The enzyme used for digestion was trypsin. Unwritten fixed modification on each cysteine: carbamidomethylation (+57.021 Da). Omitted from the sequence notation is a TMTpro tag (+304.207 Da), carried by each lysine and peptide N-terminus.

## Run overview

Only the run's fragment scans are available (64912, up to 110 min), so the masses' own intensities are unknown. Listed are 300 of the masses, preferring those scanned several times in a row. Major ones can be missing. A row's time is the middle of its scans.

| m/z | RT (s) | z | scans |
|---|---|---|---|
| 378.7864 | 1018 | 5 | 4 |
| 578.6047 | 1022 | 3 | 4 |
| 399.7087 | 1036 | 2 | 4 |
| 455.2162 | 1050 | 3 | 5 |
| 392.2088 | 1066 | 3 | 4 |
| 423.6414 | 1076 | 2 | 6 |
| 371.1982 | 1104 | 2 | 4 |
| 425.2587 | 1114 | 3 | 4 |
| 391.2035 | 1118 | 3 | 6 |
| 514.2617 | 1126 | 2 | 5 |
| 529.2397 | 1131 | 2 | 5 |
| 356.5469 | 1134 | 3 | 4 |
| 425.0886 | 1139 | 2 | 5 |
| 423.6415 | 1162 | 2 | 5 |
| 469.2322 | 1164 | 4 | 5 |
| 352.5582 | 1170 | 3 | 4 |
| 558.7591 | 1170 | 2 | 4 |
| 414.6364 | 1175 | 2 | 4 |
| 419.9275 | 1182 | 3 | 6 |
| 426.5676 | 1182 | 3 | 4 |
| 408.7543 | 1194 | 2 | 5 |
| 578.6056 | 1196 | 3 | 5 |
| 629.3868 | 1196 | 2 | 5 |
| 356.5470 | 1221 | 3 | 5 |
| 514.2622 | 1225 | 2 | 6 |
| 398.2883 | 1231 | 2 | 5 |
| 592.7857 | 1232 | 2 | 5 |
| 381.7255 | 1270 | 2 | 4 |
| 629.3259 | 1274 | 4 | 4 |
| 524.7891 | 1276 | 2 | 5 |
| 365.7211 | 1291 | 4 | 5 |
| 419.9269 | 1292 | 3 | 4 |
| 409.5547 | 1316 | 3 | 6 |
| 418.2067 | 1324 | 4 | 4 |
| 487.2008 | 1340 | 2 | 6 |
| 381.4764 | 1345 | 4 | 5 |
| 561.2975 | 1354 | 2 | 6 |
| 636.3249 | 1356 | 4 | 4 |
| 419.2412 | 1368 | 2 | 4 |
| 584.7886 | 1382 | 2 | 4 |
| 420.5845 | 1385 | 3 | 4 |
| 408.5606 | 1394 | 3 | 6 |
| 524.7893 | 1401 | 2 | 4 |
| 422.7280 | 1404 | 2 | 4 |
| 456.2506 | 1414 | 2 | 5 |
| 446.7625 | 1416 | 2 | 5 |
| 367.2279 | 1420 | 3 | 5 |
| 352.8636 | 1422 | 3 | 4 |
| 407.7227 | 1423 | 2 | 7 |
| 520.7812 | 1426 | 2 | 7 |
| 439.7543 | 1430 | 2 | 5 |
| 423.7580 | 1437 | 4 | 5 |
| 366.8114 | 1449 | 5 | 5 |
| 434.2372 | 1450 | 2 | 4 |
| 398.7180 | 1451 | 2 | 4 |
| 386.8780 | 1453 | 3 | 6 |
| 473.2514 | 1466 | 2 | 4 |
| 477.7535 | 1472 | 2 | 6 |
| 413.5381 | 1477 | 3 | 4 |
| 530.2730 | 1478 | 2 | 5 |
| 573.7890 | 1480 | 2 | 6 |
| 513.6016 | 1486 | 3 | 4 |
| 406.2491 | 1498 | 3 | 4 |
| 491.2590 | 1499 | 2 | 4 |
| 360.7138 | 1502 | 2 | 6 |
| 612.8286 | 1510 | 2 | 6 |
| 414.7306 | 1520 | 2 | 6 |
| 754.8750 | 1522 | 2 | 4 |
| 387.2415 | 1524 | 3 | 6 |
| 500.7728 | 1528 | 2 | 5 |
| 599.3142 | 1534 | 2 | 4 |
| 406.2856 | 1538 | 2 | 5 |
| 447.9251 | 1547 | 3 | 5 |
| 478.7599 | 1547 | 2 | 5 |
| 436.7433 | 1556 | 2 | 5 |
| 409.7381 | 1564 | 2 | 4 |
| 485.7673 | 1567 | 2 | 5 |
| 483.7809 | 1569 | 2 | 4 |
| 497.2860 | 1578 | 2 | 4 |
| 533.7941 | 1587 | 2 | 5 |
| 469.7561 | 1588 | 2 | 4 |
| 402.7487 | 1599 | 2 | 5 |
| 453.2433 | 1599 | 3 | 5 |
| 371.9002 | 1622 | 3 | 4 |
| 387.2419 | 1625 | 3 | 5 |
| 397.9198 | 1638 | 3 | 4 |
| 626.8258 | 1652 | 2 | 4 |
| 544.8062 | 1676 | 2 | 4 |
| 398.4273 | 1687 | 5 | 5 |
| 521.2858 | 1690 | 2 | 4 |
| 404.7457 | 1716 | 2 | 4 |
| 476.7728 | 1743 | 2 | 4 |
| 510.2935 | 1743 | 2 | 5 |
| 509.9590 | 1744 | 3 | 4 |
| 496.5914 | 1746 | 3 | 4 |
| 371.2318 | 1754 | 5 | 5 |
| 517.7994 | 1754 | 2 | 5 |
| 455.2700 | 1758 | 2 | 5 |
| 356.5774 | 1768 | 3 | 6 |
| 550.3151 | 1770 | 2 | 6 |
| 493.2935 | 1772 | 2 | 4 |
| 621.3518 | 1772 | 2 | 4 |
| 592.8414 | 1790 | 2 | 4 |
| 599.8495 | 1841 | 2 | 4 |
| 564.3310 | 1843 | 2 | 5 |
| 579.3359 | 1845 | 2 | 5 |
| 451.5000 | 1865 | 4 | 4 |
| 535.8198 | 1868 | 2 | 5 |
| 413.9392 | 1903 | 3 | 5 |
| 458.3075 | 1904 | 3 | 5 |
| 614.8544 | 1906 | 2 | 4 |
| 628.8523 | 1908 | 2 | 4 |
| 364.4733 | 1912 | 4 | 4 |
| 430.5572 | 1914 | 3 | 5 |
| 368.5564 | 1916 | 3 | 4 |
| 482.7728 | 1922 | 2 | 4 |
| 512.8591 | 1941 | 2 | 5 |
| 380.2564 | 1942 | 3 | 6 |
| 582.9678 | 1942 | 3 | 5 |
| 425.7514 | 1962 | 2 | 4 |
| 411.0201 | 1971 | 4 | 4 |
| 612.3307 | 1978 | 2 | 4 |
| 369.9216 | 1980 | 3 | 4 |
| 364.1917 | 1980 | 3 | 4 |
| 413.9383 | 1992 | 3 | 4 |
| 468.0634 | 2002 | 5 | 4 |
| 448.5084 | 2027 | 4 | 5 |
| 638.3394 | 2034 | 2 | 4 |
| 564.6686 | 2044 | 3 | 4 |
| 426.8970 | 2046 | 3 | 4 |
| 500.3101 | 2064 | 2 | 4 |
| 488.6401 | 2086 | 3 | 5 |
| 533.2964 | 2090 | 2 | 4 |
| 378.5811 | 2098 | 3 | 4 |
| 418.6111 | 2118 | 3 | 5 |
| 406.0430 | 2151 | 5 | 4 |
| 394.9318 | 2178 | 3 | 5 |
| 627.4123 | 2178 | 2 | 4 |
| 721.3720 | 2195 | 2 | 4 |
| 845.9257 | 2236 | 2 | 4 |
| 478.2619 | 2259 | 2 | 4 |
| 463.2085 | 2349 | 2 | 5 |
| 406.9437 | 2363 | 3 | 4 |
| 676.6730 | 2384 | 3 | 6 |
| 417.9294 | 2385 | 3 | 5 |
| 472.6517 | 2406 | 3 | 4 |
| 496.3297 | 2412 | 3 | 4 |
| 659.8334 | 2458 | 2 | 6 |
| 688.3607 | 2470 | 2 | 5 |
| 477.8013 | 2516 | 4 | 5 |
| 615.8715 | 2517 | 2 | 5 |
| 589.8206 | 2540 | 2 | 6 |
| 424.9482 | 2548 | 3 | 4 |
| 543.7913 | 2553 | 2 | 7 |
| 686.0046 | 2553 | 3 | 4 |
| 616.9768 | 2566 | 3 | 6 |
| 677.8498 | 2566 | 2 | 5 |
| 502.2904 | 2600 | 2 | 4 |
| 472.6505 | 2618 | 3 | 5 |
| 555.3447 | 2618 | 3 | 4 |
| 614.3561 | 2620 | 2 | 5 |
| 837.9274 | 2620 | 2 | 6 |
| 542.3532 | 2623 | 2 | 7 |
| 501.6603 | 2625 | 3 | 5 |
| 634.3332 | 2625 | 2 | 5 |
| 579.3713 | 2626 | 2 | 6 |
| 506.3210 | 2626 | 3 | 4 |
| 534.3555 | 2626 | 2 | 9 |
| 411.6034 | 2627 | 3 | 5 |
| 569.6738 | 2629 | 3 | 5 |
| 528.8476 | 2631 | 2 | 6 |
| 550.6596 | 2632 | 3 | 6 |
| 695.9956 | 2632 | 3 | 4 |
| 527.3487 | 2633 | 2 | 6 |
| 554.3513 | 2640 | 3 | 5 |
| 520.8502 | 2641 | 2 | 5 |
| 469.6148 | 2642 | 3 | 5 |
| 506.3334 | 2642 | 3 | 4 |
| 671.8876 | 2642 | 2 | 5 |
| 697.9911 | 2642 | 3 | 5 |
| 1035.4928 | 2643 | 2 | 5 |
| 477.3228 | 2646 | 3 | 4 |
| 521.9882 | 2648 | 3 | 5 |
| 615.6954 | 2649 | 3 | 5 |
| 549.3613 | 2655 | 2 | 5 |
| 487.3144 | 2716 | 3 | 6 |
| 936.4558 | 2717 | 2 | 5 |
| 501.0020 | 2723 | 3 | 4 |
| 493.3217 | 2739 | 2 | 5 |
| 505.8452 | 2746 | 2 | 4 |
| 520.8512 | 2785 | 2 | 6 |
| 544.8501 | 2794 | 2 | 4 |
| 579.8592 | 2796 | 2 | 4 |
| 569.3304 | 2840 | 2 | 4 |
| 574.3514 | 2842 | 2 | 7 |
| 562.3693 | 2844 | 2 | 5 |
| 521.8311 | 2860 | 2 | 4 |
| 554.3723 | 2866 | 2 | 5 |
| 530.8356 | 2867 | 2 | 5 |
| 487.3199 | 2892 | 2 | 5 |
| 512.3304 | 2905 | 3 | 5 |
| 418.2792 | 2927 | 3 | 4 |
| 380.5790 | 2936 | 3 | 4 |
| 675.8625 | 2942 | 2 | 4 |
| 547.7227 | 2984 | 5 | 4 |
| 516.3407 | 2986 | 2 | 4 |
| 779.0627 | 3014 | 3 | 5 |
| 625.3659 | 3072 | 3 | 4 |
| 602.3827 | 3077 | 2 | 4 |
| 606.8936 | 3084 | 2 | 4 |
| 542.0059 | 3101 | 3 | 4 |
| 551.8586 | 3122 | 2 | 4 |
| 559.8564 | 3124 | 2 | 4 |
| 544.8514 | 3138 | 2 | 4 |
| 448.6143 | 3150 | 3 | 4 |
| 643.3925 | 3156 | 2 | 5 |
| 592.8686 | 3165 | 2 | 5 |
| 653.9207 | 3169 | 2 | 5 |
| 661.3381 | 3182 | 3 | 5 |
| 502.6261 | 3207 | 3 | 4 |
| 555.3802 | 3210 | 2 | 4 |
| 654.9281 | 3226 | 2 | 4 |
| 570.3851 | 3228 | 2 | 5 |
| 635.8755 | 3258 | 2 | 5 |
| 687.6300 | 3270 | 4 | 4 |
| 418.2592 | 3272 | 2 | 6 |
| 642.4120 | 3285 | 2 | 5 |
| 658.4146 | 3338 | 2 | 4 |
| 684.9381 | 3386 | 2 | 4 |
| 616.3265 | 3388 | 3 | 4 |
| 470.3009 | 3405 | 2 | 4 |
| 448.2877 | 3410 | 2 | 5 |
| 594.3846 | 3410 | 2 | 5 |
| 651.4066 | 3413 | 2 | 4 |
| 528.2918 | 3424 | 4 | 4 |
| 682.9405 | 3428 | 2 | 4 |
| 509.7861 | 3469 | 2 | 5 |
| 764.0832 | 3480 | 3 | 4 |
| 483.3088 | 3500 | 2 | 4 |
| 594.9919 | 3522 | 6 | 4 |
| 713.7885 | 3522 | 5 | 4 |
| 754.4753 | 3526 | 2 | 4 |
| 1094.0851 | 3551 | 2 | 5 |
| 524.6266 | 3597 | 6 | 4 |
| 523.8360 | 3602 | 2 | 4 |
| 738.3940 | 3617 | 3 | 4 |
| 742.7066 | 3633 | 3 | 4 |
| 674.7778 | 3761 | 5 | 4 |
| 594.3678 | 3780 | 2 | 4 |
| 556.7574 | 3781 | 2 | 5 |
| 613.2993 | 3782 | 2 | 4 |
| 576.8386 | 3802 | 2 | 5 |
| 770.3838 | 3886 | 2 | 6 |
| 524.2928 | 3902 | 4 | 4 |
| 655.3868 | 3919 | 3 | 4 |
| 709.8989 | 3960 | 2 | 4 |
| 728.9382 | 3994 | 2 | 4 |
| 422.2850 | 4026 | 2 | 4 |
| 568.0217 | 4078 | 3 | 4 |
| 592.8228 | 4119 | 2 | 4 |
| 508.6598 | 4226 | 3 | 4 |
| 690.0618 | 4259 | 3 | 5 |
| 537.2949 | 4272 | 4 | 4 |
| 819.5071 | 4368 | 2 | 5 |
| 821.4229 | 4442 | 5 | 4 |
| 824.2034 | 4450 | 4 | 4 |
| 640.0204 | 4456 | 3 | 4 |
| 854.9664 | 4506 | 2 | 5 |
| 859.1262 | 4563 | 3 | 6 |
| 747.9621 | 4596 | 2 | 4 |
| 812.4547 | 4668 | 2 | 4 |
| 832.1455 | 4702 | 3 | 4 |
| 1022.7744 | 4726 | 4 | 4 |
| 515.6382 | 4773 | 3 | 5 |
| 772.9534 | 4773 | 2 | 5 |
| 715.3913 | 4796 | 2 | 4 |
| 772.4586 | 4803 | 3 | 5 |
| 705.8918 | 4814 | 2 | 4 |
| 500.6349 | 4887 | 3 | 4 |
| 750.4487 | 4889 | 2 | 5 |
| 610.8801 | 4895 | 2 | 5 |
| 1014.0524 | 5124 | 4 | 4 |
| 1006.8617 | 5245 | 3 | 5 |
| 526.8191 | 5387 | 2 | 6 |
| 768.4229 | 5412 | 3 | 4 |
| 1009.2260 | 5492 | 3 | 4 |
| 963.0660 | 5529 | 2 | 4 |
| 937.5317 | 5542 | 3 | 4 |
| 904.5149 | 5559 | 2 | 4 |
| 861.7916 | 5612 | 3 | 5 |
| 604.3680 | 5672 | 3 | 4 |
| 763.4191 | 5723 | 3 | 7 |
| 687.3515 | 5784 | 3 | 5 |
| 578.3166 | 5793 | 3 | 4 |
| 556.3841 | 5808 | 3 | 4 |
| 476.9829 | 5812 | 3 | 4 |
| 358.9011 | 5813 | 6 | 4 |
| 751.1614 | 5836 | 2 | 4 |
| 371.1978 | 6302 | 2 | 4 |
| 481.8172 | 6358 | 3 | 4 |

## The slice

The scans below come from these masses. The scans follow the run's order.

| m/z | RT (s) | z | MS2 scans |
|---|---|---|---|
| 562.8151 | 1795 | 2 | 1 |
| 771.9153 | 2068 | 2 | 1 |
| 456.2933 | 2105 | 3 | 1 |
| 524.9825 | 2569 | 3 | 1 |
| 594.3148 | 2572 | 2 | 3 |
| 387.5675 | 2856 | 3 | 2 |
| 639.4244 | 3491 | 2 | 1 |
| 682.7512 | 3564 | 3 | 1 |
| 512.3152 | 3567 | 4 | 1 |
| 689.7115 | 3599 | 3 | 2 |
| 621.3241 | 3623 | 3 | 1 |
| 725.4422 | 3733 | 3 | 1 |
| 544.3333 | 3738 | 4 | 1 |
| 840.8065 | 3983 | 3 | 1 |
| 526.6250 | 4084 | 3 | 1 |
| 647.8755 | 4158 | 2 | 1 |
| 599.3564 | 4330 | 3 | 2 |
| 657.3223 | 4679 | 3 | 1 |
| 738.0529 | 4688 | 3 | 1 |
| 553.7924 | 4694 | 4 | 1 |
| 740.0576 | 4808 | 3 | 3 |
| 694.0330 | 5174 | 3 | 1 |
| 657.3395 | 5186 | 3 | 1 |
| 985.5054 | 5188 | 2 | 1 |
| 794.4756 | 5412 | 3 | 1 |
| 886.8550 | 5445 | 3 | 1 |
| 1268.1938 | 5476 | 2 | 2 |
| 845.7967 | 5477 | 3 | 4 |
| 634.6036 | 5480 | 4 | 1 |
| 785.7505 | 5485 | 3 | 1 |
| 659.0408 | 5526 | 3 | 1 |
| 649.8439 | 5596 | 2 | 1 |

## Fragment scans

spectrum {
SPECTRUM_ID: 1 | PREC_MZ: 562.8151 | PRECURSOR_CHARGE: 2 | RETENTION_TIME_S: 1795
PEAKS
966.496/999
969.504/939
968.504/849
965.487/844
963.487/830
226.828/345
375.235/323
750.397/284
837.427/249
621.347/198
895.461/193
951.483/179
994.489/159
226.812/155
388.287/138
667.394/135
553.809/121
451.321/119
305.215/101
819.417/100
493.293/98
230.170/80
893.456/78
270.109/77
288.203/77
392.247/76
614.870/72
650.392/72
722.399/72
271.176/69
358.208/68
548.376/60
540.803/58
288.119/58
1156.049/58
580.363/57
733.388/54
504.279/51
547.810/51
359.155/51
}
Assignment: STQESLR
Confidence: 99%
Assigned peaks: 271.176 [y2-NH3]; 288.203 [y2]; 305.215 [cleaved tag]; 358.208 [y3-NH3]; 359.155 [int. TQE]; 375.235 [y3]; 392.247 [b1]; 493.293 [b2]; 504.279 [y4]; 553.809 [p-H2O^2+]; 621.347 [b3]; 722.399 [a4]; 733.388 [y6]; 750.397 [b4]; 819.417 [b5-H2O]; 837.427 [b5]

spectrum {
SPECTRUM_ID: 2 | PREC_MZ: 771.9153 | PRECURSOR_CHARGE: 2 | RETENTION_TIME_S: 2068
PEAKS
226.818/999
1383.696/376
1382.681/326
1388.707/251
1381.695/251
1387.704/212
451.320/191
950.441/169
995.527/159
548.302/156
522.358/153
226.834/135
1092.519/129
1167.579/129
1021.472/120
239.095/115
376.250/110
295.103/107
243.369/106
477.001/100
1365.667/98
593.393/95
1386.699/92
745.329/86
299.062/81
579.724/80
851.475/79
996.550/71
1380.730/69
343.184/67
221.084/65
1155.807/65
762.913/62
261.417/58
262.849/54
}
Assignment: AGDGSEEAAK
Confidence: 99%
Assigned peaks: 376.250 [b1]; 451.320 [y1]; 522.358 [y2]; 548.302 [b3]; 593.393 [y3]; 762.913 [p-H2O^2+]; 851.475 [y5]; 950.441 [b7]; 995.527 [y7]; 1021.472 [b8]; 1092.519 [b9]; 1167.579 [y9]

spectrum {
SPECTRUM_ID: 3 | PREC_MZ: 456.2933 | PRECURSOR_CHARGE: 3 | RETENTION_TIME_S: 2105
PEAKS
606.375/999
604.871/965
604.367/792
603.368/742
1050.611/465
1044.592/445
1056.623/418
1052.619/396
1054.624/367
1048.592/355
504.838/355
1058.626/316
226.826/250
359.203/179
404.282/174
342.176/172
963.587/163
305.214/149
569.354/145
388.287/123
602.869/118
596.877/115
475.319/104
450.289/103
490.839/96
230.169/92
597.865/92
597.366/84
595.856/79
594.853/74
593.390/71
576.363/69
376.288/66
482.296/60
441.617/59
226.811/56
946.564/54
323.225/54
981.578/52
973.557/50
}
Assignment: VATKPSR
Confidence: 99%
Assigned peaks: 305.214 [cleaved tag]; 342.176 [y3-NH3]; 359.203 [y3]; 376.288 [a1]; 404.282 [b1]; 450.289 [p-H2O^3+]; 475.319 [b2]; 482.296 [y6^2+]; 504.838 [b4^2+]; 576.363 [b3]; 596.877 [b6^2+]; 946.564 [y6-NH3]; 963.587 [y6]

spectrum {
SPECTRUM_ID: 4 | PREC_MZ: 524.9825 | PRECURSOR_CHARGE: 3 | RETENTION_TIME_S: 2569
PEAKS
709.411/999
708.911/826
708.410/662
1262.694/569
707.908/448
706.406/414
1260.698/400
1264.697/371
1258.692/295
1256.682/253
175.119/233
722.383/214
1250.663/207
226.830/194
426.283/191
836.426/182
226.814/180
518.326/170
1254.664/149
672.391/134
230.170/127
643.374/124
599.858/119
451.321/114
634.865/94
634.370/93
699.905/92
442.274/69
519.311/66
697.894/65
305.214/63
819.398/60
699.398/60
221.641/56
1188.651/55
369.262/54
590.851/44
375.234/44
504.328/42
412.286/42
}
Assignment: KNPSYSLR
Confidence: 99%
Assigned peaks: 175.119 [y1]; 305.214 [cleaved tag]; 369.262 [b1^2+]; 375.234 [y3]; 426.283 [b2^2+]; 518.326 [b4^2+]; 519.311 [p-NH3^3+]; 590.851 [b5-H2O^2+]; 599.858 [b5^2+]; 634.370 [b6-H2O^2+]; 634.865 [b6-NH3^2+]; 643.374 [b6^2+]; 722.383 [y6]; 819.398 [y7-NH3]; 836.426 [y7]

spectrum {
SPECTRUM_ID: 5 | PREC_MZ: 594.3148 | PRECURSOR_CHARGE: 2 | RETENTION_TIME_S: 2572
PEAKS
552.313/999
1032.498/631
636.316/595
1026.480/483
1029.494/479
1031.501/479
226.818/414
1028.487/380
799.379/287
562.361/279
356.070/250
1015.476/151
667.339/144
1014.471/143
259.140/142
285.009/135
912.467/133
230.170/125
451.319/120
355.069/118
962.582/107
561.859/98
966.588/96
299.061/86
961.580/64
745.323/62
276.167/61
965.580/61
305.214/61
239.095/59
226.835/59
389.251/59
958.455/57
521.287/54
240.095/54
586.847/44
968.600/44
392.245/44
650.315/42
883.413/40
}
Assignment: SEDYLTR
Confidence: 99%
Assigned peaks: 259.140 [y2-NH3]; 276.167 [y2]; 305.214 [cleaved tag]; 389.251 [y3]; 392.245 [b1]; 521.287 [b2]; 552.313 [y4]; 636.316 [b3]; 650.315 [y5-NH3]; 667.339 [y5]; 799.379 [b4]; 912.467 [b5]

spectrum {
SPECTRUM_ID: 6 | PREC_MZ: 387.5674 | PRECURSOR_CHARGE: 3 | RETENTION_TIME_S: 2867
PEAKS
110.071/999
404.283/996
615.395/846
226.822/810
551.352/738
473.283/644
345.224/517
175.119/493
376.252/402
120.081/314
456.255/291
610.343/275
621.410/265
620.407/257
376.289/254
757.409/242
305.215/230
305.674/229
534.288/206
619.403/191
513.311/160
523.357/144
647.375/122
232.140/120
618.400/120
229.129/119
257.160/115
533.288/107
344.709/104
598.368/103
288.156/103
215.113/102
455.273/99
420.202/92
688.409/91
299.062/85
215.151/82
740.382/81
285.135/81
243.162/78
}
Assignment: VFHQLGR
Confidence: 99%
Assigned peaks: 110.071 [imm. H]; 120.081 [imm. F]; 175.119 [y1]; 215.113 [y2-NH3]; 232.140 [y2]; 285.135 [int. FH]; 305.215 [cleaved tag]; 305.674 [y5^2+]; 344.709 [b3^2+]; 345.224 [y3]; 376.289 [a1]; 404.283 [b1]; 455.273 [y4-H2O]; 456.255 [y4-NH3]; 473.283 [y4]; 523.357 [a2]; 551.352 [b2]; 610.343 [y5]; 688.409 [b3]; 740.382 [y6-NH3]; 757.409 [y6]

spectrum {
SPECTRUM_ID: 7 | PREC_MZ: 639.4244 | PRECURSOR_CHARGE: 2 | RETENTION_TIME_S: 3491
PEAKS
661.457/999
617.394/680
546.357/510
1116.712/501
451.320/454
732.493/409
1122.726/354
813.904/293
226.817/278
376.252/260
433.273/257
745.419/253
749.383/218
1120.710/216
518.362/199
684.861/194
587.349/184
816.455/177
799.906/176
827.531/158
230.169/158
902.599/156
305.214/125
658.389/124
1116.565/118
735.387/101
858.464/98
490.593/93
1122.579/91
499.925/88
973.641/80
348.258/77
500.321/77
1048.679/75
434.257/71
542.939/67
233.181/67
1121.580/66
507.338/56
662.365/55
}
Assignment: AGIAPIK
Confidence: 98%
Assigned peaks: 305.214 [cleaved tag]; 348.258 [a1]; 376.252 [b1]; 433.273 [b2]; 451.320 [y1]; 518.362 [a3]; 546.357 [b3]; 617.394 [b4]; 661.457 [y3]; 732.493 [y4]; 827.531 [b6]; 902.599 [y6]
Probably mixed in: EVEHLRGENEELASAGEIIR, 4+, precursor 639.59. Ions: 587.349 [y5]; 658.389 [y6]; 662.365 [b3]; 745.419 [y7]; 816.455 [y8]

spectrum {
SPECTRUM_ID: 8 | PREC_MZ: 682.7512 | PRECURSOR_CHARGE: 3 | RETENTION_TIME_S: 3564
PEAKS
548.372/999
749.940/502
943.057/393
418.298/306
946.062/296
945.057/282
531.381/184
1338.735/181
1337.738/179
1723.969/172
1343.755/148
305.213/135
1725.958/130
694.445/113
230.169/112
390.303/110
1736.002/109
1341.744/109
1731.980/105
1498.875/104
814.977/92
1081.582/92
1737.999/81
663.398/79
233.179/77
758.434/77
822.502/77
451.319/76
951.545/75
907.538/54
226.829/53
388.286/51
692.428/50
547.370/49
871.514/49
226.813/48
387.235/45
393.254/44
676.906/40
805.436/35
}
Assignment: ILYQEKDPK
Confidence: 99%
Assigned peaks: 305.213 [cleaved tag]; 390.303 [a1]; 418.298 [b1]; 451.319 [y1]; 531.381 [b2]; 548.372 [y2]; 663.398 [y3]; 676.906 [y6^2+]; 692.428 [b6^2+]; 694.445 [b3]; 749.940 [b7^2+]; 758.434 [y7^2+]; 805.436 [int. QEKD]; 814.977 [y8^2+]; 822.502 [b4]; 951.545 [b5]; 1498.875 [b7]

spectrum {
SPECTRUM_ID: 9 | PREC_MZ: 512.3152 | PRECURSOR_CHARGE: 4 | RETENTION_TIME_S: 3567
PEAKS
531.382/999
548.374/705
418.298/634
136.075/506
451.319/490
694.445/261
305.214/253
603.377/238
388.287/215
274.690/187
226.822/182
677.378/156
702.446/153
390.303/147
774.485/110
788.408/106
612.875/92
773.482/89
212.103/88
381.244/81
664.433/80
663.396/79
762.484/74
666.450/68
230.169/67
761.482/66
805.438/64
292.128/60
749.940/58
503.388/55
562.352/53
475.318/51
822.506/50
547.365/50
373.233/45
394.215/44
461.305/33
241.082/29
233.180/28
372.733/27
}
Same neutral mass as scan 8, in a different charge state and at about the same time. Shared peaks include scan 8's b1, b2, b3, b4, b7^2+, y1, y2 and y3.
Assignment: ILYQEKDPK
Confidence: 99%
Assigned peaks: 136.075 [imm. Y]; 274.690 [y2^2+]; 292.128 [int. YQ]; 305.214 [cleaved tag]; 390.303 [a1]; 418.298 [b1]; 451.319 [y1]; 503.388 [a2]; 531.382 [b2]; 548.374 [y2]; 562.352 [int. EK]; 612.875 [y5^2+]; 663.396 [y3]; 666.450 [a3]; 677.378 [int. EKD]; 694.445 [b3]; 749.940 [b7^2+]; 805.438 [int. QEKD]; 822.506 [b4]
Probably mixed in: GIAGVAPNVK, 3+, precursor 511.99. Ions: 475.318 [b2]; 603.377 [b4]; 664.433 [y3]; 702.446 [b5]; 761.482 [y4]; 773.482 [b6]

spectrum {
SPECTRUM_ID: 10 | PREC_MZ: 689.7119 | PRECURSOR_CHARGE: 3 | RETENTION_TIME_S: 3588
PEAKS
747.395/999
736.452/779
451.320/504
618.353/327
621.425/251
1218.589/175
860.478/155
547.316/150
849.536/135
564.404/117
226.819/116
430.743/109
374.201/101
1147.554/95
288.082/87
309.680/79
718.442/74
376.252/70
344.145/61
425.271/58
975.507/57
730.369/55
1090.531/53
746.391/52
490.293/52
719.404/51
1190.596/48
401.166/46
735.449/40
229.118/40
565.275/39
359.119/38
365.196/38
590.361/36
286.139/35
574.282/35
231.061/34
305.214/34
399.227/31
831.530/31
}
Assignment: ANGAEIDDGAIN(+0.98)GIK
Confidence: 99%
Assigned peaks: 229.118 [int. ID]; 231.061 [int. DD]; 286.139 [int. IN(+0.98)G]; 288.082 [int. DDG]; 305.214 [cleaved tag]; 344.145 [int. IDD]; 359.119 [int. DDGA]; 376.252 [b1]; 401.166 [int. IDDG]; 425.271 [y5^2+]; 451.320 [y1]; 490.293 [b2]; 547.316 [b3]; 564.404 [y2]; 590.361 [a4]; 618.353 [b4]; 621.425 [y3]; 718.442 [y4-H2O]; 719.404 [a5]; 730.369 [b5-NH3]; 736.452 [y4]; 747.395 [b5]; 849.536 [y5]; 860.478 [b6]; 975.507 [b7]; 1090.531 [b8]; 1147.554 [b9]; 1190.596 [a10]; 1218.589 [b10]

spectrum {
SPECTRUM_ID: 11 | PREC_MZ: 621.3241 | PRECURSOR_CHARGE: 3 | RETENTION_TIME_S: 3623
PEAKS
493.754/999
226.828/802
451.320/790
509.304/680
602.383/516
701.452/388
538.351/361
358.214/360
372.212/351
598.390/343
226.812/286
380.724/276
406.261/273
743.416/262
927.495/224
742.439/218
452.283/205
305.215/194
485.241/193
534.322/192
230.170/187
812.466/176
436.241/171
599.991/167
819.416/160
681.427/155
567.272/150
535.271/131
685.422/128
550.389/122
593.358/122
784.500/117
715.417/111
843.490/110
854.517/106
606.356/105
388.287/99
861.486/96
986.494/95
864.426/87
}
Assignment: FGPHQDM(+15.99)MFK
Confidence: 95%
Other candidates: FGPHQDMM(+15.99)FK (5%)
Too few site-determining ions to place the modification firmly.
Assigned peaks for the first candidate: 305.215 [cleaved tag]; 372.212 [b4^2+]; 436.241 [b5^2+]; 451.320 [y1]; 452.283 [b1]; 485.241 [b6-NH3^2+]; 493.754 [b6^2+]; 509.304 [b2]; 567.272 [b7^2+]; 598.390 [y2]; 599.991 [p-CH4SO^3+]; 606.356 [b3]; 715.417 [a4]; 743.416 [b4]; 812.466 [y4-CH4SO]; 927.495 [y5-CH4SO]; 986.494 [b6]

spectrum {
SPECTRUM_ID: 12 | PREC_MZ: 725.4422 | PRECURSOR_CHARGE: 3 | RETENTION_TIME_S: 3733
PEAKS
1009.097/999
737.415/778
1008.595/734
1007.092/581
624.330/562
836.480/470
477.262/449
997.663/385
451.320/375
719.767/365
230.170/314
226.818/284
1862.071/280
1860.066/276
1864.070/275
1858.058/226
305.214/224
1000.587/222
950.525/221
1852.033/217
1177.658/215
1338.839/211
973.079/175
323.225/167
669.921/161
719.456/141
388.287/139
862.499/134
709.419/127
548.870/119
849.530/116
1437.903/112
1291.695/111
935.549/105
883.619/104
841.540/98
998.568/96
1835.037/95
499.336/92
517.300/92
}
Assignment: GDFIVNQVNKK
Confidence: 99%
Assigned peaks: 305.214 [cleaved tag]; 451.320 [y1]; 477.262 [b2]; 499.336 [y3^2+]; 548.870 [y4^2+]; 624.330 [b3]; 669.921 [y6^2+]; 709.419 [a4]; 719.456 [y7^2+]; 719.767 [p-NH3^3+]; 737.415 [b4]; 836.480 [b5]; 849.530 [y9^2+]; 862.499 [b10^2+]; 883.619 [y2]; 950.525 [b6]; 997.663 [y3]; 1177.658 [b8]; 1291.695 [b9]; 1338.839 [y6]; 1437.903 [y7]

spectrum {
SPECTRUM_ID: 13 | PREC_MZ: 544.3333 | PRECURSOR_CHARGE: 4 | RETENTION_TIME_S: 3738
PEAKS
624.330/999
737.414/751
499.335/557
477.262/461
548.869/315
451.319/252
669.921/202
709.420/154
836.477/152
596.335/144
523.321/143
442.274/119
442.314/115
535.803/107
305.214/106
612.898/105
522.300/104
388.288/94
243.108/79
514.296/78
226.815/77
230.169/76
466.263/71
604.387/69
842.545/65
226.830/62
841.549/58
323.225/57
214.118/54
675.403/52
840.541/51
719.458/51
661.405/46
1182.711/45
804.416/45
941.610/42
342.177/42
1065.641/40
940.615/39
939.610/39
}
The same neutral mass as scan 12, at another charge and at about the same time. Recurring here: that scan's b3, b4, b5, y1, y3^2+, y4^2+, y6^2+ and y7^2+.
Assignment: GDFIVNQVNKK
Confidence: 99%
Assigned peaks: 214.118 [int. VN]; 243.108 [int. NQ]; 305.214 [cleaved tag]; 342.177 [int. VNQ]; 442.314 [y2^2+]; 451.319 [y1]; 477.262 [b2]; 499.335 [y3^2+]; 548.869 [y4^2+]; 596.335 [a3]; 604.387 [y5-NH3^2+]; 612.898 [y5^2+]; 624.330 [b3]; 661.405 [y6-NH3^2+]; 669.921 [y6^2+]; 709.420 [a4]; 719.458 [y7^2+]; 737.414 [b4]; 836.477 [b5]

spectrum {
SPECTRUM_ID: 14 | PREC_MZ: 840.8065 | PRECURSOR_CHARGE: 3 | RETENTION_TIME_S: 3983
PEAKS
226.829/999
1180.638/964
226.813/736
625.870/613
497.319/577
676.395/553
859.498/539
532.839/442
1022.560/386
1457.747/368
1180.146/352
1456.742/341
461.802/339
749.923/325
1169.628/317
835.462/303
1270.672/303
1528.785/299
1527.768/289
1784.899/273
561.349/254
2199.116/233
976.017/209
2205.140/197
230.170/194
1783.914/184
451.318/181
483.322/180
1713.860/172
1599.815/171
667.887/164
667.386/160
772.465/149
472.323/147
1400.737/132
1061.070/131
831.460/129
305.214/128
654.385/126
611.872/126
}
Assignment: KANAAGETFYSSNVALIR
Confidence: 99%
Assigned peaks: 305.214 [cleaved tag]; 461.802 [b3^2+]; 472.323 [y4]; 497.319 [b4^2+]; 532.839 [b5^2+]; 561.349 [b6^2+]; 625.870 [b7^2+]; 667.386 [b8-H2O^2+]; 667.887 [b8-NH3^2+]; 676.395 [b8^2+]; 749.923 [b9^2+]; 772.465 [y7]; 831.460 [b10^2+]; 859.498 [y8]; 1022.560 [y9]; 1169.628 [y10]; 1270.672 [y11]; 1456.742 [y13]; 1457.747 [y13 M+1]; 1527.768 [y14]

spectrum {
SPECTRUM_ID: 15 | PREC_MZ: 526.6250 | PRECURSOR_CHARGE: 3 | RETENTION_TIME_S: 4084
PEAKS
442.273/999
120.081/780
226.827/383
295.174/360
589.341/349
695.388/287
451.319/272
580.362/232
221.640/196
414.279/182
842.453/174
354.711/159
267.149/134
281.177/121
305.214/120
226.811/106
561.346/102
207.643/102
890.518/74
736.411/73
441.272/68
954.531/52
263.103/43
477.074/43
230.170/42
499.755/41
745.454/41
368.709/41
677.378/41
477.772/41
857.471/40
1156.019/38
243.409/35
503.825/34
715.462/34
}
Assignment: HFFFDEK
Confidence: 99%
Assigned peaks: 120.081 [imm. F]; 221.640 [b1^2+]; 263.103 [int. FD]; 295.174 [b2^2+]; 305.214 [cleaved tag]; 368.709 [b3^2+]; 414.279 [a1]; 442.273 [b1]; 451.319 [y1]; 499.755 [b5^2+]; 561.346 [a2]; 580.362 [y2]; 589.341 [b2]; 677.378 [y3-H2O]; 695.388 [y3]; 736.411 [b3]; 842.453 [y4]

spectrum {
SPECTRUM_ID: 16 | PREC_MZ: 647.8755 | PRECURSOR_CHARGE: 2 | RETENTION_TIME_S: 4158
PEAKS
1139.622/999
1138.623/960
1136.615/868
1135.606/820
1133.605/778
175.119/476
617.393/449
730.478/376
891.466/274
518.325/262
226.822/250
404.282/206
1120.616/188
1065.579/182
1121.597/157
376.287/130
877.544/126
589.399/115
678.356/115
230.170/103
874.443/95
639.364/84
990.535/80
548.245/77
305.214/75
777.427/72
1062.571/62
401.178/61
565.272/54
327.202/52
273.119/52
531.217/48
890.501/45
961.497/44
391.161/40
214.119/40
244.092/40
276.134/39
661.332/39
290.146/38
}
Assignment: VNVLFQDR
Confidence: 99%
Assigned peaks: 175.119 [y1]; 273.119 [y2-NH3]; 290.146 [y2]; 305.214 [cleaved tag]; 327.202 [int. NVL]; 376.287 [a1]; 391.161 [int. FQD]; 401.178 [y3-NH3]; 404.282 [b1]; 518.325 [b2]; 548.245 [y4-NH3]; 565.272 [y4]; 589.399 [a3]; 617.393 [b3]; 639.364 [p-NH3^2+]; 661.332 [y5-NH3]; 678.356 [y5]; 730.478 [b4]; 777.427 [y6]; 874.443 [y7-NH3]; 877.544 [b5]; 891.466 [y7]

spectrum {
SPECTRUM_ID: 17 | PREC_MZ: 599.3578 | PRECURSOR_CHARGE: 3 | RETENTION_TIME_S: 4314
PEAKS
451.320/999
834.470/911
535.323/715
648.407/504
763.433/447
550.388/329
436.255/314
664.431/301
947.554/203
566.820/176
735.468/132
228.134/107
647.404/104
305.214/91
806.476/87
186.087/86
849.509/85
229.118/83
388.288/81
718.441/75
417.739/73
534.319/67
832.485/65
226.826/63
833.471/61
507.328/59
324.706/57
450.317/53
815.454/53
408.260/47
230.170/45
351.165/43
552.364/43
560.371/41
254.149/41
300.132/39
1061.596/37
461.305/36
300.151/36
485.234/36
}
Assignment: MVIN(+0.98)ALNANVK
Confidence: 99%
Assigned peaks: 186.087 [int. NA]; 228.134 [int. LN]; 229.118 [int. IN(+0.98)]; 300.132 [int. NAN]; 305.214 [cleaved tag]; 408.260 [a1]; 436.255 [b1]; 451.320 [y1]; 507.328 [a2]; 535.323 [b2]; 550.388 [y2]; 647.404 [y3-NH3]; 648.407 [b3]; 664.431 [y3]; 718.441 [y4-NH3]; 735.468 [y4]; 763.433 [b4]; 806.476 [a5]; 832.485 [y5-NH3]; 834.470 [b5]; 849.509 [y5]; 947.554 [b6]; 1061.596 [b7]

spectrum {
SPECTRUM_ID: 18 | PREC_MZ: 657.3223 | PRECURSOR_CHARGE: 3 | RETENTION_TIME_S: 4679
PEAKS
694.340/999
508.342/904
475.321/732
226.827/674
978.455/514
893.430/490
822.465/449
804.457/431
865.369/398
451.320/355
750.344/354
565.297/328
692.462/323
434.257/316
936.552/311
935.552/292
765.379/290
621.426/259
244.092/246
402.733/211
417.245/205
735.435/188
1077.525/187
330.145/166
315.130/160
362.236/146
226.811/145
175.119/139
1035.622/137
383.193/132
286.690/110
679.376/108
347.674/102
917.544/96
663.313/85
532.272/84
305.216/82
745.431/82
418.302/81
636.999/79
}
Assignment: EMEAQVLDSMDLER
Confidence: 99%
Assigned peaks: 175.119 [y1]; 305.216 [cleaved tag]; 417.245 [y3]; 434.257 [b1]; 532.272 [y4]; 565.297 [b2]; 663.313 [y5]; 694.340 [b3]; 750.344 [y6]; 765.379 [b4]; 865.369 [y7]; 893.430 [b5]; 978.455 [y8]; 1077.525 [y9]

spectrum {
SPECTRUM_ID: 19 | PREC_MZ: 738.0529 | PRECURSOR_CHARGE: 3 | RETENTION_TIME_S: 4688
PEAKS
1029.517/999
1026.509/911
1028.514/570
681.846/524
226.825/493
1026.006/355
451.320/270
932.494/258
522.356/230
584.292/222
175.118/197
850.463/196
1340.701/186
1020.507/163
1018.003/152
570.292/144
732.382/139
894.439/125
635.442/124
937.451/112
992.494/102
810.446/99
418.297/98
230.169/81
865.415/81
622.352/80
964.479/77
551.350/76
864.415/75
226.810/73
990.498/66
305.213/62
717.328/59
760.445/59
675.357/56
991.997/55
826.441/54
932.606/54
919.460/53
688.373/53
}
Assignment: SVMIDASHLPFAQNISR with a sodium ion in place of a proton (+21.982 Da) (unlocalised)
Confidence: 40%
Assigned peaks: 175.118 [y1]; 305.213 [cleaved tag]; 584.292 [b8^2+]; 622.352 [b3]; 688.373 [y6]; 732.382 [p-NH3^3+]; 919.460 [b14^2+]; 932.494 [y8]; 1340.701 [y12]

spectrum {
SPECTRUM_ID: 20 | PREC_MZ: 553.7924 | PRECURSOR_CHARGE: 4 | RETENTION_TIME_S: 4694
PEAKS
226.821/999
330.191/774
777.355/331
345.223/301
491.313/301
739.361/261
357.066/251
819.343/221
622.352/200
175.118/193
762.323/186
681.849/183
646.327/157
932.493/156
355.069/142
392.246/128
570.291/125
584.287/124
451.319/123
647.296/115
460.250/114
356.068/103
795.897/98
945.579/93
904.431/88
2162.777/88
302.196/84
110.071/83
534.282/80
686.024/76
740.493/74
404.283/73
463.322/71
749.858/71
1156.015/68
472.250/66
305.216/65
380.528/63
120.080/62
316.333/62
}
Assignment: unknown

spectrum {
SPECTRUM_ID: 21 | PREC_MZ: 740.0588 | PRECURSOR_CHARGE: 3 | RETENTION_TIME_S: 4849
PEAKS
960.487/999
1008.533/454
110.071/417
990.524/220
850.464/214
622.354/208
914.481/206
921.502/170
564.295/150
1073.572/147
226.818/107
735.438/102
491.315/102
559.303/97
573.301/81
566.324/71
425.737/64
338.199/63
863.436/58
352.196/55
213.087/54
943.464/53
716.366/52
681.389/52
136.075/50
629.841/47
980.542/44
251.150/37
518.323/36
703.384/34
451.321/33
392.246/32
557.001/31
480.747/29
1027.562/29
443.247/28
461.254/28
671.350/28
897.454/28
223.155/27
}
Assignment: SVMIDASHLPFAQNIS(+27.99)R
Confidence: 80%
Assigned peaks: 110.071 [imm. H]; 223.155 [int. HL-CO]; 251.150 [int. HL]; 392.246 [b1]; 480.747 [y8^2+]; 491.315 [b2]; 564.295 [b8-H2O^2+]; 573.301 [b8^2+]; 622.354 [b3]; 629.841 [b9^2+]; 671.350 [int. PFAQNI]; 716.366 [y6]; 735.438 [b4]; 850.464 [b5]; 863.436 [y7]; 921.502 [b6]; 943.464 [y8-NH3]; 960.487 [y8]; 980.542 [a7]; 990.524 [b7-H2O]; 1008.533 [b7]; 1073.572 [y9]

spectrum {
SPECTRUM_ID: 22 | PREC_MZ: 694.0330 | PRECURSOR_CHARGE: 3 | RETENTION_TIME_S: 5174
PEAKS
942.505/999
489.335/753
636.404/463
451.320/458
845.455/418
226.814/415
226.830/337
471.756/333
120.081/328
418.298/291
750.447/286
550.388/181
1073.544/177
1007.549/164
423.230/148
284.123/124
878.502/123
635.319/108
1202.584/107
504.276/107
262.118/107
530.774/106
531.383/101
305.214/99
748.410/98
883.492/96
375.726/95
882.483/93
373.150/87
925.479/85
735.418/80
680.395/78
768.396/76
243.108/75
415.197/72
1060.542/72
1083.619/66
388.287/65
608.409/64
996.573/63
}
Assignment: LAFNQEMPPLMSIER
Confidence: 99%
Assigned peaks: 120.081 [imm. F]; 243.108 [int. NQ]; 262.118 [int. FN]; 305.214 [cleaved tag]; 418.298 [b1]; 423.230 [y7^2+]; 471.756 [y8^2+]; 489.335 [b2]; 504.276 [y4]; 608.409 [a3]; 635.319 [y5]; 636.404 [b3]; 750.447 [b4]; 845.455 [y7]; 878.502 [b5]; 925.479 [y8-NH3]; 942.505 [y8]; 1007.549 [b6]; 1073.544 [y9]; 1202.584 [y10]

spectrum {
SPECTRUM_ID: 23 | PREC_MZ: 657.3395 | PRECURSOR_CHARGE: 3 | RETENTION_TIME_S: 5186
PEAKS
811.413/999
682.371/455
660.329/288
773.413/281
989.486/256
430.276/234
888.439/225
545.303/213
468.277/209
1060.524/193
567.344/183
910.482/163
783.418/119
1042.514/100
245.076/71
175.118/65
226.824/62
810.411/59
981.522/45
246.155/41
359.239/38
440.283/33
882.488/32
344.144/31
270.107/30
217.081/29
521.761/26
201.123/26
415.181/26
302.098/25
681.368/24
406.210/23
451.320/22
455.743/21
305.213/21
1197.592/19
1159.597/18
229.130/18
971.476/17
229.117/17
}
Assignment: YVDEVATDLDDALAR
Confidence: 99%
Assigned peaks: 175.118 [y1]; 201.123 [int. EV-CO]; 217.081 [int. TD]; 229.117 [int. EV]; 229.130 [y2-NH3]; 245.076 [int. DE]; 246.155 [y2]; 302.098 [int. DDA]; 305.213 [cleaved tag]; 344.144 [int. VDE]; 359.239 [y3]; 415.181 [int. DEVA]; 430.276 [y4]; 440.283 [a1]; 468.277 [b1]; 521.761 [y10-H2O^2+]; 545.303 [y5]; 567.344 [b2]; 660.329 [y6]; 682.371 [b3]; 773.413 [y7]; 783.418 [a4]; 811.413 [b4]; 882.488 [a5]; 888.439 [y8]; 910.482 [b5]; 971.476 [y9-H2O]; 981.522 [b6]; 989.486 [y9]; 1042.514 [y10-H2O]; 1060.524 [y10]; 1159.597 [y11]; 1197.592 [b8]

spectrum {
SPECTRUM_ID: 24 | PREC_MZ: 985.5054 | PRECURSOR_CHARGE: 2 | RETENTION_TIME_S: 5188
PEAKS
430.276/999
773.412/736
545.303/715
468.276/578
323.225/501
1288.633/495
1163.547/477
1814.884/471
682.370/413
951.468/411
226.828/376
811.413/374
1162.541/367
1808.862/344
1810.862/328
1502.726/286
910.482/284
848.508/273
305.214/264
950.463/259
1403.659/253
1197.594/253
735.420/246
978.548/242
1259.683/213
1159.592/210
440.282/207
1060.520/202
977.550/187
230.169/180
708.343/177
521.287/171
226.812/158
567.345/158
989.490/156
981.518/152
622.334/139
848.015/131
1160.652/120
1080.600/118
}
The same neutral mass as scan 23, at another charge and at about the same time. The peaks in common include scan 23's b6, b8, y4, y5, y7, y9, y10 and y11.
Assignment: YVDEVATDLDDALAR
Confidence: 99%
Assigned peaks: 305.214 [cleaved tag]; 430.276 [y4]; 440.282 [a1]; 468.276 [b1]; 545.303 [y5]; 567.345 [b2]; 682.370 [b3]; 773.412 [y7]; 811.413 [b4]; 910.482 [b5]; 981.518 [b6]; 989.490 [y9]; 1060.520 [y10]; 1159.592 [y11]; 1197.594 [b8]; 1288.633 [y12]; 1403.659 [y13]; 1502.726 [y14]

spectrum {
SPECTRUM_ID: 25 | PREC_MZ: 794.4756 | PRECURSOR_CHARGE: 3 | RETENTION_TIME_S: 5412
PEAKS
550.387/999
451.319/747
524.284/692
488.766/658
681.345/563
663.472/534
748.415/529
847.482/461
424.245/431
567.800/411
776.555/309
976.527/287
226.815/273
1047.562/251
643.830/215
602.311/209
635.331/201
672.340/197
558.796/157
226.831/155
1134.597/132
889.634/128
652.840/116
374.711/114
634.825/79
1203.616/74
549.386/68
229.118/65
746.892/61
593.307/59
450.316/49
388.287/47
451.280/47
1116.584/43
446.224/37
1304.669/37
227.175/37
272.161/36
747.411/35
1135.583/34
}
Assignment: NSEIVEASSTGLLLLVK
Confidence: 99%
Assigned peaks: 227.175 [int. LL]; 229.118 [int. VE]; 272.161 [int. TGL]; 451.319 [y1]; 550.387 [y2]; 635.331 [b3]; 663.472 [y3]; 748.415 [b4]; 776.555 [y4]; 847.482 [b5]; 889.634 [y5]; 976.527 [b6]; 1047.562 [b7]; 1116.584 [b8-H2O]; 1134.597 [b8]; 1203.616 [b9-H2O]; 1304.669 [b10-H2O]

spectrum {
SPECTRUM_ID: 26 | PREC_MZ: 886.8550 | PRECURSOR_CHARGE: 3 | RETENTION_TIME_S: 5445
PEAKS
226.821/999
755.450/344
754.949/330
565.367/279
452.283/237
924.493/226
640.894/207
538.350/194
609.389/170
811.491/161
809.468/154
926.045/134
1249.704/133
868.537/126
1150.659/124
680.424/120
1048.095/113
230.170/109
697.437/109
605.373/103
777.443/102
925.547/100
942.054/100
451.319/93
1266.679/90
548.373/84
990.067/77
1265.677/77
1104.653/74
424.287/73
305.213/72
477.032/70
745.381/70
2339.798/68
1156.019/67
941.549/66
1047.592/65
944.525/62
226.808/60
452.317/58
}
Assignment: FLPDKAIDLIDEAASK
Confidence: 99%
Assigned peaks: 305.213 [cleaved tag]; 424.287 [a1]; 451.319 [y1]; 452.283 [b1]; 538.350 [y2]; 565.367 [b2]; 605.373 [b5^2+]; 609.389 [y3]; 640.894 [b6^2+]; 680.424 [y4]; 697.437 [b7^2+]; 754.949 [b8^2+]; 755.450 [b8^2+ M+1]; 777.443 [b4]; 809.468 [y5]; 811.491 [b9^2+]; 924.493 [y6]; 925.547 [b11^2+]; 926.045 [b11^2+ M+1]; 941.549 [y12^2+]; 942.054 [y12^2+ M+1]; 990.067 [b12^2+]; 1047.592 [y14^2+]; 1048.095 [y14^2+ M+1]; 1150.659 [y8]; 1265.677 [y9]; 1266.679 [y9 M+1]

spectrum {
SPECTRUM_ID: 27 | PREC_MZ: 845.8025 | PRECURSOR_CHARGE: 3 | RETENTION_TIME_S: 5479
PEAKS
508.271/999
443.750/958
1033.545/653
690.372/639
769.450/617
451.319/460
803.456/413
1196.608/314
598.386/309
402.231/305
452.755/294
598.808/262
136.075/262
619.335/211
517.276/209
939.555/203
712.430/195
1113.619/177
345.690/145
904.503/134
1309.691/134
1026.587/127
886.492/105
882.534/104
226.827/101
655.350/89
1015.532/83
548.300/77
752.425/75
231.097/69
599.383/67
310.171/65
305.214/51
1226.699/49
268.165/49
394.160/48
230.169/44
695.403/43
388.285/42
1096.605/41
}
Assignment: NEAALTEYLLSSGLGNFK
Confidence: 99%
Assigned peaks: 136.075 [imm. Y]; 231.097 [int. TE]; 305.214 [cleaved tag]; 394.160 [int. TEY]; 451.319 [y1]; 548.300 [b2]; 598.386 [y2]; 619.335 [b3]; 690.372 [b4]; 695.403 [y3-NH3]; 712.430 [y3]; 752.425 [y4-NH3]; 769.450 [y4]; 803.456 [b5]; 882.534 [y5]; 886.492 [b6-H2O]; 904.503 [b6]; 939.555 [y6]; 1015.532 [b7-H2O]; 1026.587 [y7]; 1033.545 [b7]; 1113.619 [y8]; 1196.608 [b8]; 1226.699 [y9]; 1309.691 [b9]

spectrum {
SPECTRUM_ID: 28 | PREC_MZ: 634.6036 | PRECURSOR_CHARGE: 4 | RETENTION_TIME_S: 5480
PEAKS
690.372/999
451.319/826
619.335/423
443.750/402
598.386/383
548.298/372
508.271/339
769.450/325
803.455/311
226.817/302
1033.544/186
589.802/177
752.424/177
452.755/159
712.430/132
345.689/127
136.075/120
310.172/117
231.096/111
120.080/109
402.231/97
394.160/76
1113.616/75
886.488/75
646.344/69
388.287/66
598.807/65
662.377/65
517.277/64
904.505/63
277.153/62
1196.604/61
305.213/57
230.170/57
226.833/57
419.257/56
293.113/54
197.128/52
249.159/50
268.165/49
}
Same neutral mass as scan 27, at another charge and at about the same time. The peaks in common include that scan's b6, b7, b8, y1, y2, y3, y4 and y8.
Assignment: NEAALTEYLLSSGLGNFK
Confidence: 99%
Assigned peaks: 120.080 [imm. F]; 136.075 [imm. Y]; 231.096 [int. TE]; 249.159 [int. YL-CO]; 277.153 [int. YL]; 293.113 [int. EY]; 305.213 [cleaved tag]; 394.160 [int. TEY]; 419.257 [b1]; 451.319 [y1]; 548.298 [b2]; 598.386 [y2]; 619.335 [b3]; 662.377 [a4]; 690.372 [b4]; 712.430 [y3]; 752.424 [y4-NH3]; 769.450 [y4]; 803.455 [b5]; 886.488 [b6-H2O]; 904.505 [b6]; 1033.544 [b7]; 1113.616 [y8]; 1196.604 [b8]

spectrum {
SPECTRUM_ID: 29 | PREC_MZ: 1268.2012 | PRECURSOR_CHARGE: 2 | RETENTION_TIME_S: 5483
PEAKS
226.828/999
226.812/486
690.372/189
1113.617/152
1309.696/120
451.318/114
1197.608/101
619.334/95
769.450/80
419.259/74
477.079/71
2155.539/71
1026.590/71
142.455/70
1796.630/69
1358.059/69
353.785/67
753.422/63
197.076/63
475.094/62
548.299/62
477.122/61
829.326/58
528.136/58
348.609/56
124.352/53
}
Same neutral mass as scan 27, in a different charge state and at about the same time. The peaks in common include scan 27's b2, b3, b4, b9, y1, y4, y7 and y8.
Assignment: NEAALTEYLLSSGLGNFK
Confidence: 99%
Assigned peaks: 419.259 [b1]; 451.318 [y1]; 548.299 [b2]; 619.334 [b3]; 690.372 [b4]; 769.450 [y4]; 1026.590 [y7]; 1113.617 [y8]; 1309.696 [b9]

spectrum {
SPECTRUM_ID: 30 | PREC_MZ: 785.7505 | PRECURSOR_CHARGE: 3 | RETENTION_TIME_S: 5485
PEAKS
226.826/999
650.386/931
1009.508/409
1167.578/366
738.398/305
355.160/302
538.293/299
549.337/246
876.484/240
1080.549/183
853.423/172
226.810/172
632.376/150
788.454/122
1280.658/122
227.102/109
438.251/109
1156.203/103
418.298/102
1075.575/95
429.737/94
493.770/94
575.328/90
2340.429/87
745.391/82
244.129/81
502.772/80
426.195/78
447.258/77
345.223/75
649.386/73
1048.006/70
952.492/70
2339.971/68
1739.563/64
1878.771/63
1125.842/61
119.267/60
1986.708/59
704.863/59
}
Assignment: IMTPEQALSAGVDYMVIGR
Confidence: 99%
Assigned peaks: 227.102 [int. PE]; 345.223 [y3]; 355.160 [int. PEQ]; 418.298 [b1]; 426.195 [int. PEQA]; 549.337 [b2]; 575.328 [y5]; 632.376 [b3-H2O]; 650.386 [b3]; 738.398 [y6]; 853.423 [y7]; 876.484 [b5]; 952.492 [y8]; 1009.508 [y9]; 1075.575 [b7]; 1080.549 [y10]; 1167.578 [y11]; 1280.658 [y12]

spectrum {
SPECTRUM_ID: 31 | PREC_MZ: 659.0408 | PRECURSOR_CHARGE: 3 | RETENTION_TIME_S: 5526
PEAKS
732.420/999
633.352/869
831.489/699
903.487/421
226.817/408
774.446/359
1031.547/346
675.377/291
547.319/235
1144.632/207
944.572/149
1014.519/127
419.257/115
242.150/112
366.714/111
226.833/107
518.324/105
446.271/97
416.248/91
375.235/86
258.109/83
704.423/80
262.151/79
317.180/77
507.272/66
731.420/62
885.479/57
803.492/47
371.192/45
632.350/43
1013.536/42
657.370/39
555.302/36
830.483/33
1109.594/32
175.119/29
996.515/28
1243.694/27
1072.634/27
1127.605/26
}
Assignment: NVDVVLQEVQTALSR
Confidence: 99%
Assigned peaks: 175.119 [y1]; 242.150 [int. LQ]; 258.109 [int. QE]; 262.151 [y2]; 371.192 [int. LQE]; 375.235 [y3]; 419.257 [b1]; 446.271 [y4]; 507.272 [y9-H2O^2+]; 518.324 [b2]; 547.319 [y5]; 633.352 [b3]; 657.370 [y6-H2O]; 675.377 [y6]; 704.423 [a4]; 732.420 [b4]; 774.446 [y7]; 803.492 [a5]; 831.489 [b5]; 885.479 [y8-H2O]; 903.487 [y8]; 944.572 [b6]; 1013.536 [y9-H2O]; 1014.519 [y9-NH3]; 1031.547 [y9]; 1072.634 [b7]; 1127.605 [y10-NH3]; 1144.632 [y10]; 1243.694 [y11]

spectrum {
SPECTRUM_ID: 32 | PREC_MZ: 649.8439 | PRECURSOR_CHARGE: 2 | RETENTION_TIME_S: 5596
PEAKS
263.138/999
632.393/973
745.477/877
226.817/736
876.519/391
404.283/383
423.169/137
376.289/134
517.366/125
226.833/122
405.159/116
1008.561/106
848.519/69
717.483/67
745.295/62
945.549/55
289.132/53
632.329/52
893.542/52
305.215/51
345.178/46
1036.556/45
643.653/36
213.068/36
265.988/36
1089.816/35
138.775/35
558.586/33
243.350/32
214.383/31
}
Assignment: VIDLMCPF
Confidence: 99%
Assigned peaks: 263.138 [y2]; 305.215 [cleaved tag]; 376.289 [a1]; 404.283 [b1]; 405.159 [y3-H2O]; 423.169 [y3]; 517.366 [b2]; 632.393 [b3]; 717.483 [a4]; 745.477 [b4]; 848.519 [a5]; 876.519 [b5]; 1036.556 [b6]

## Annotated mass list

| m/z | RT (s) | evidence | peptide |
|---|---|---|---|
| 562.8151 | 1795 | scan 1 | STQESLR |
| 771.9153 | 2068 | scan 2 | AGDGSEEAAK |
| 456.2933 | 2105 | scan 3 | VATKPSR |
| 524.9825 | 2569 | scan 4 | KNPSYSLR |
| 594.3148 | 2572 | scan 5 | SEDYLTR |
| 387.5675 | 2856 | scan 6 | VFHQLGR |
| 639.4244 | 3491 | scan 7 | AGIAPIK |
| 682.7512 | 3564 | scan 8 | ILYQEKDPK |
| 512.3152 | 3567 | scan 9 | ILYQEKDPK |
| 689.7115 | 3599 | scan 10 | ANGAEIDDGAIN(+0.98)GIK |
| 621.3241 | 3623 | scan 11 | FGPHQDM(+15.99)MFK (site uncertain) |
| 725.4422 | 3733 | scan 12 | GDFIVNQVNKK |
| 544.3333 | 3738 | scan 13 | GDFIVNQVNKK |
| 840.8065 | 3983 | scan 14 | KANAAGETFYSSNVALIR |
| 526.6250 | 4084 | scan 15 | HFFFDEK |
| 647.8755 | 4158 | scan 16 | VNVLFQDR |
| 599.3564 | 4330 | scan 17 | MVIN(+0.98)ALNANVK |
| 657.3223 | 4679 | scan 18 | EMEAQVLDSMDLER |
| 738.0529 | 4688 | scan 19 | SVMIDASHLPFAQNISR with a sodium ion in place of a proton (+21.982 Da) (unlocalised) (only a guess) |
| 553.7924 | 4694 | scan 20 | unlabelled |
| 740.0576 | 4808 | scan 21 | SVMIDASHLPFAQNIS(+27.99)R (uncertain) |
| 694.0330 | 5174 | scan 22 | LAFNQEMPPLMSIER |
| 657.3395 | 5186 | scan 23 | YVDEVATDLDDALAR |
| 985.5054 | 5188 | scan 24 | YVDEVATDLDDALAR |
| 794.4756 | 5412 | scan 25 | NSEIVEASSTGLLLLVK |
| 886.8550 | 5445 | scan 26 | FLPDKAIDLIDEAASK |
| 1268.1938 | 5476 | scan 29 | NEAALTEYLLSSGLGNFK |
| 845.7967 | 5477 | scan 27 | NEAALTEYLLSSGLGNFK |
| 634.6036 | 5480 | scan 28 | NEAALTEYLLSSGLGNFK |
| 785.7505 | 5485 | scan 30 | IMTPEQALSAGVDYMVIGR |
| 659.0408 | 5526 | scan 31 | NVDVVLQEVQTALSR |
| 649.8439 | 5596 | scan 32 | VIDLMCPF |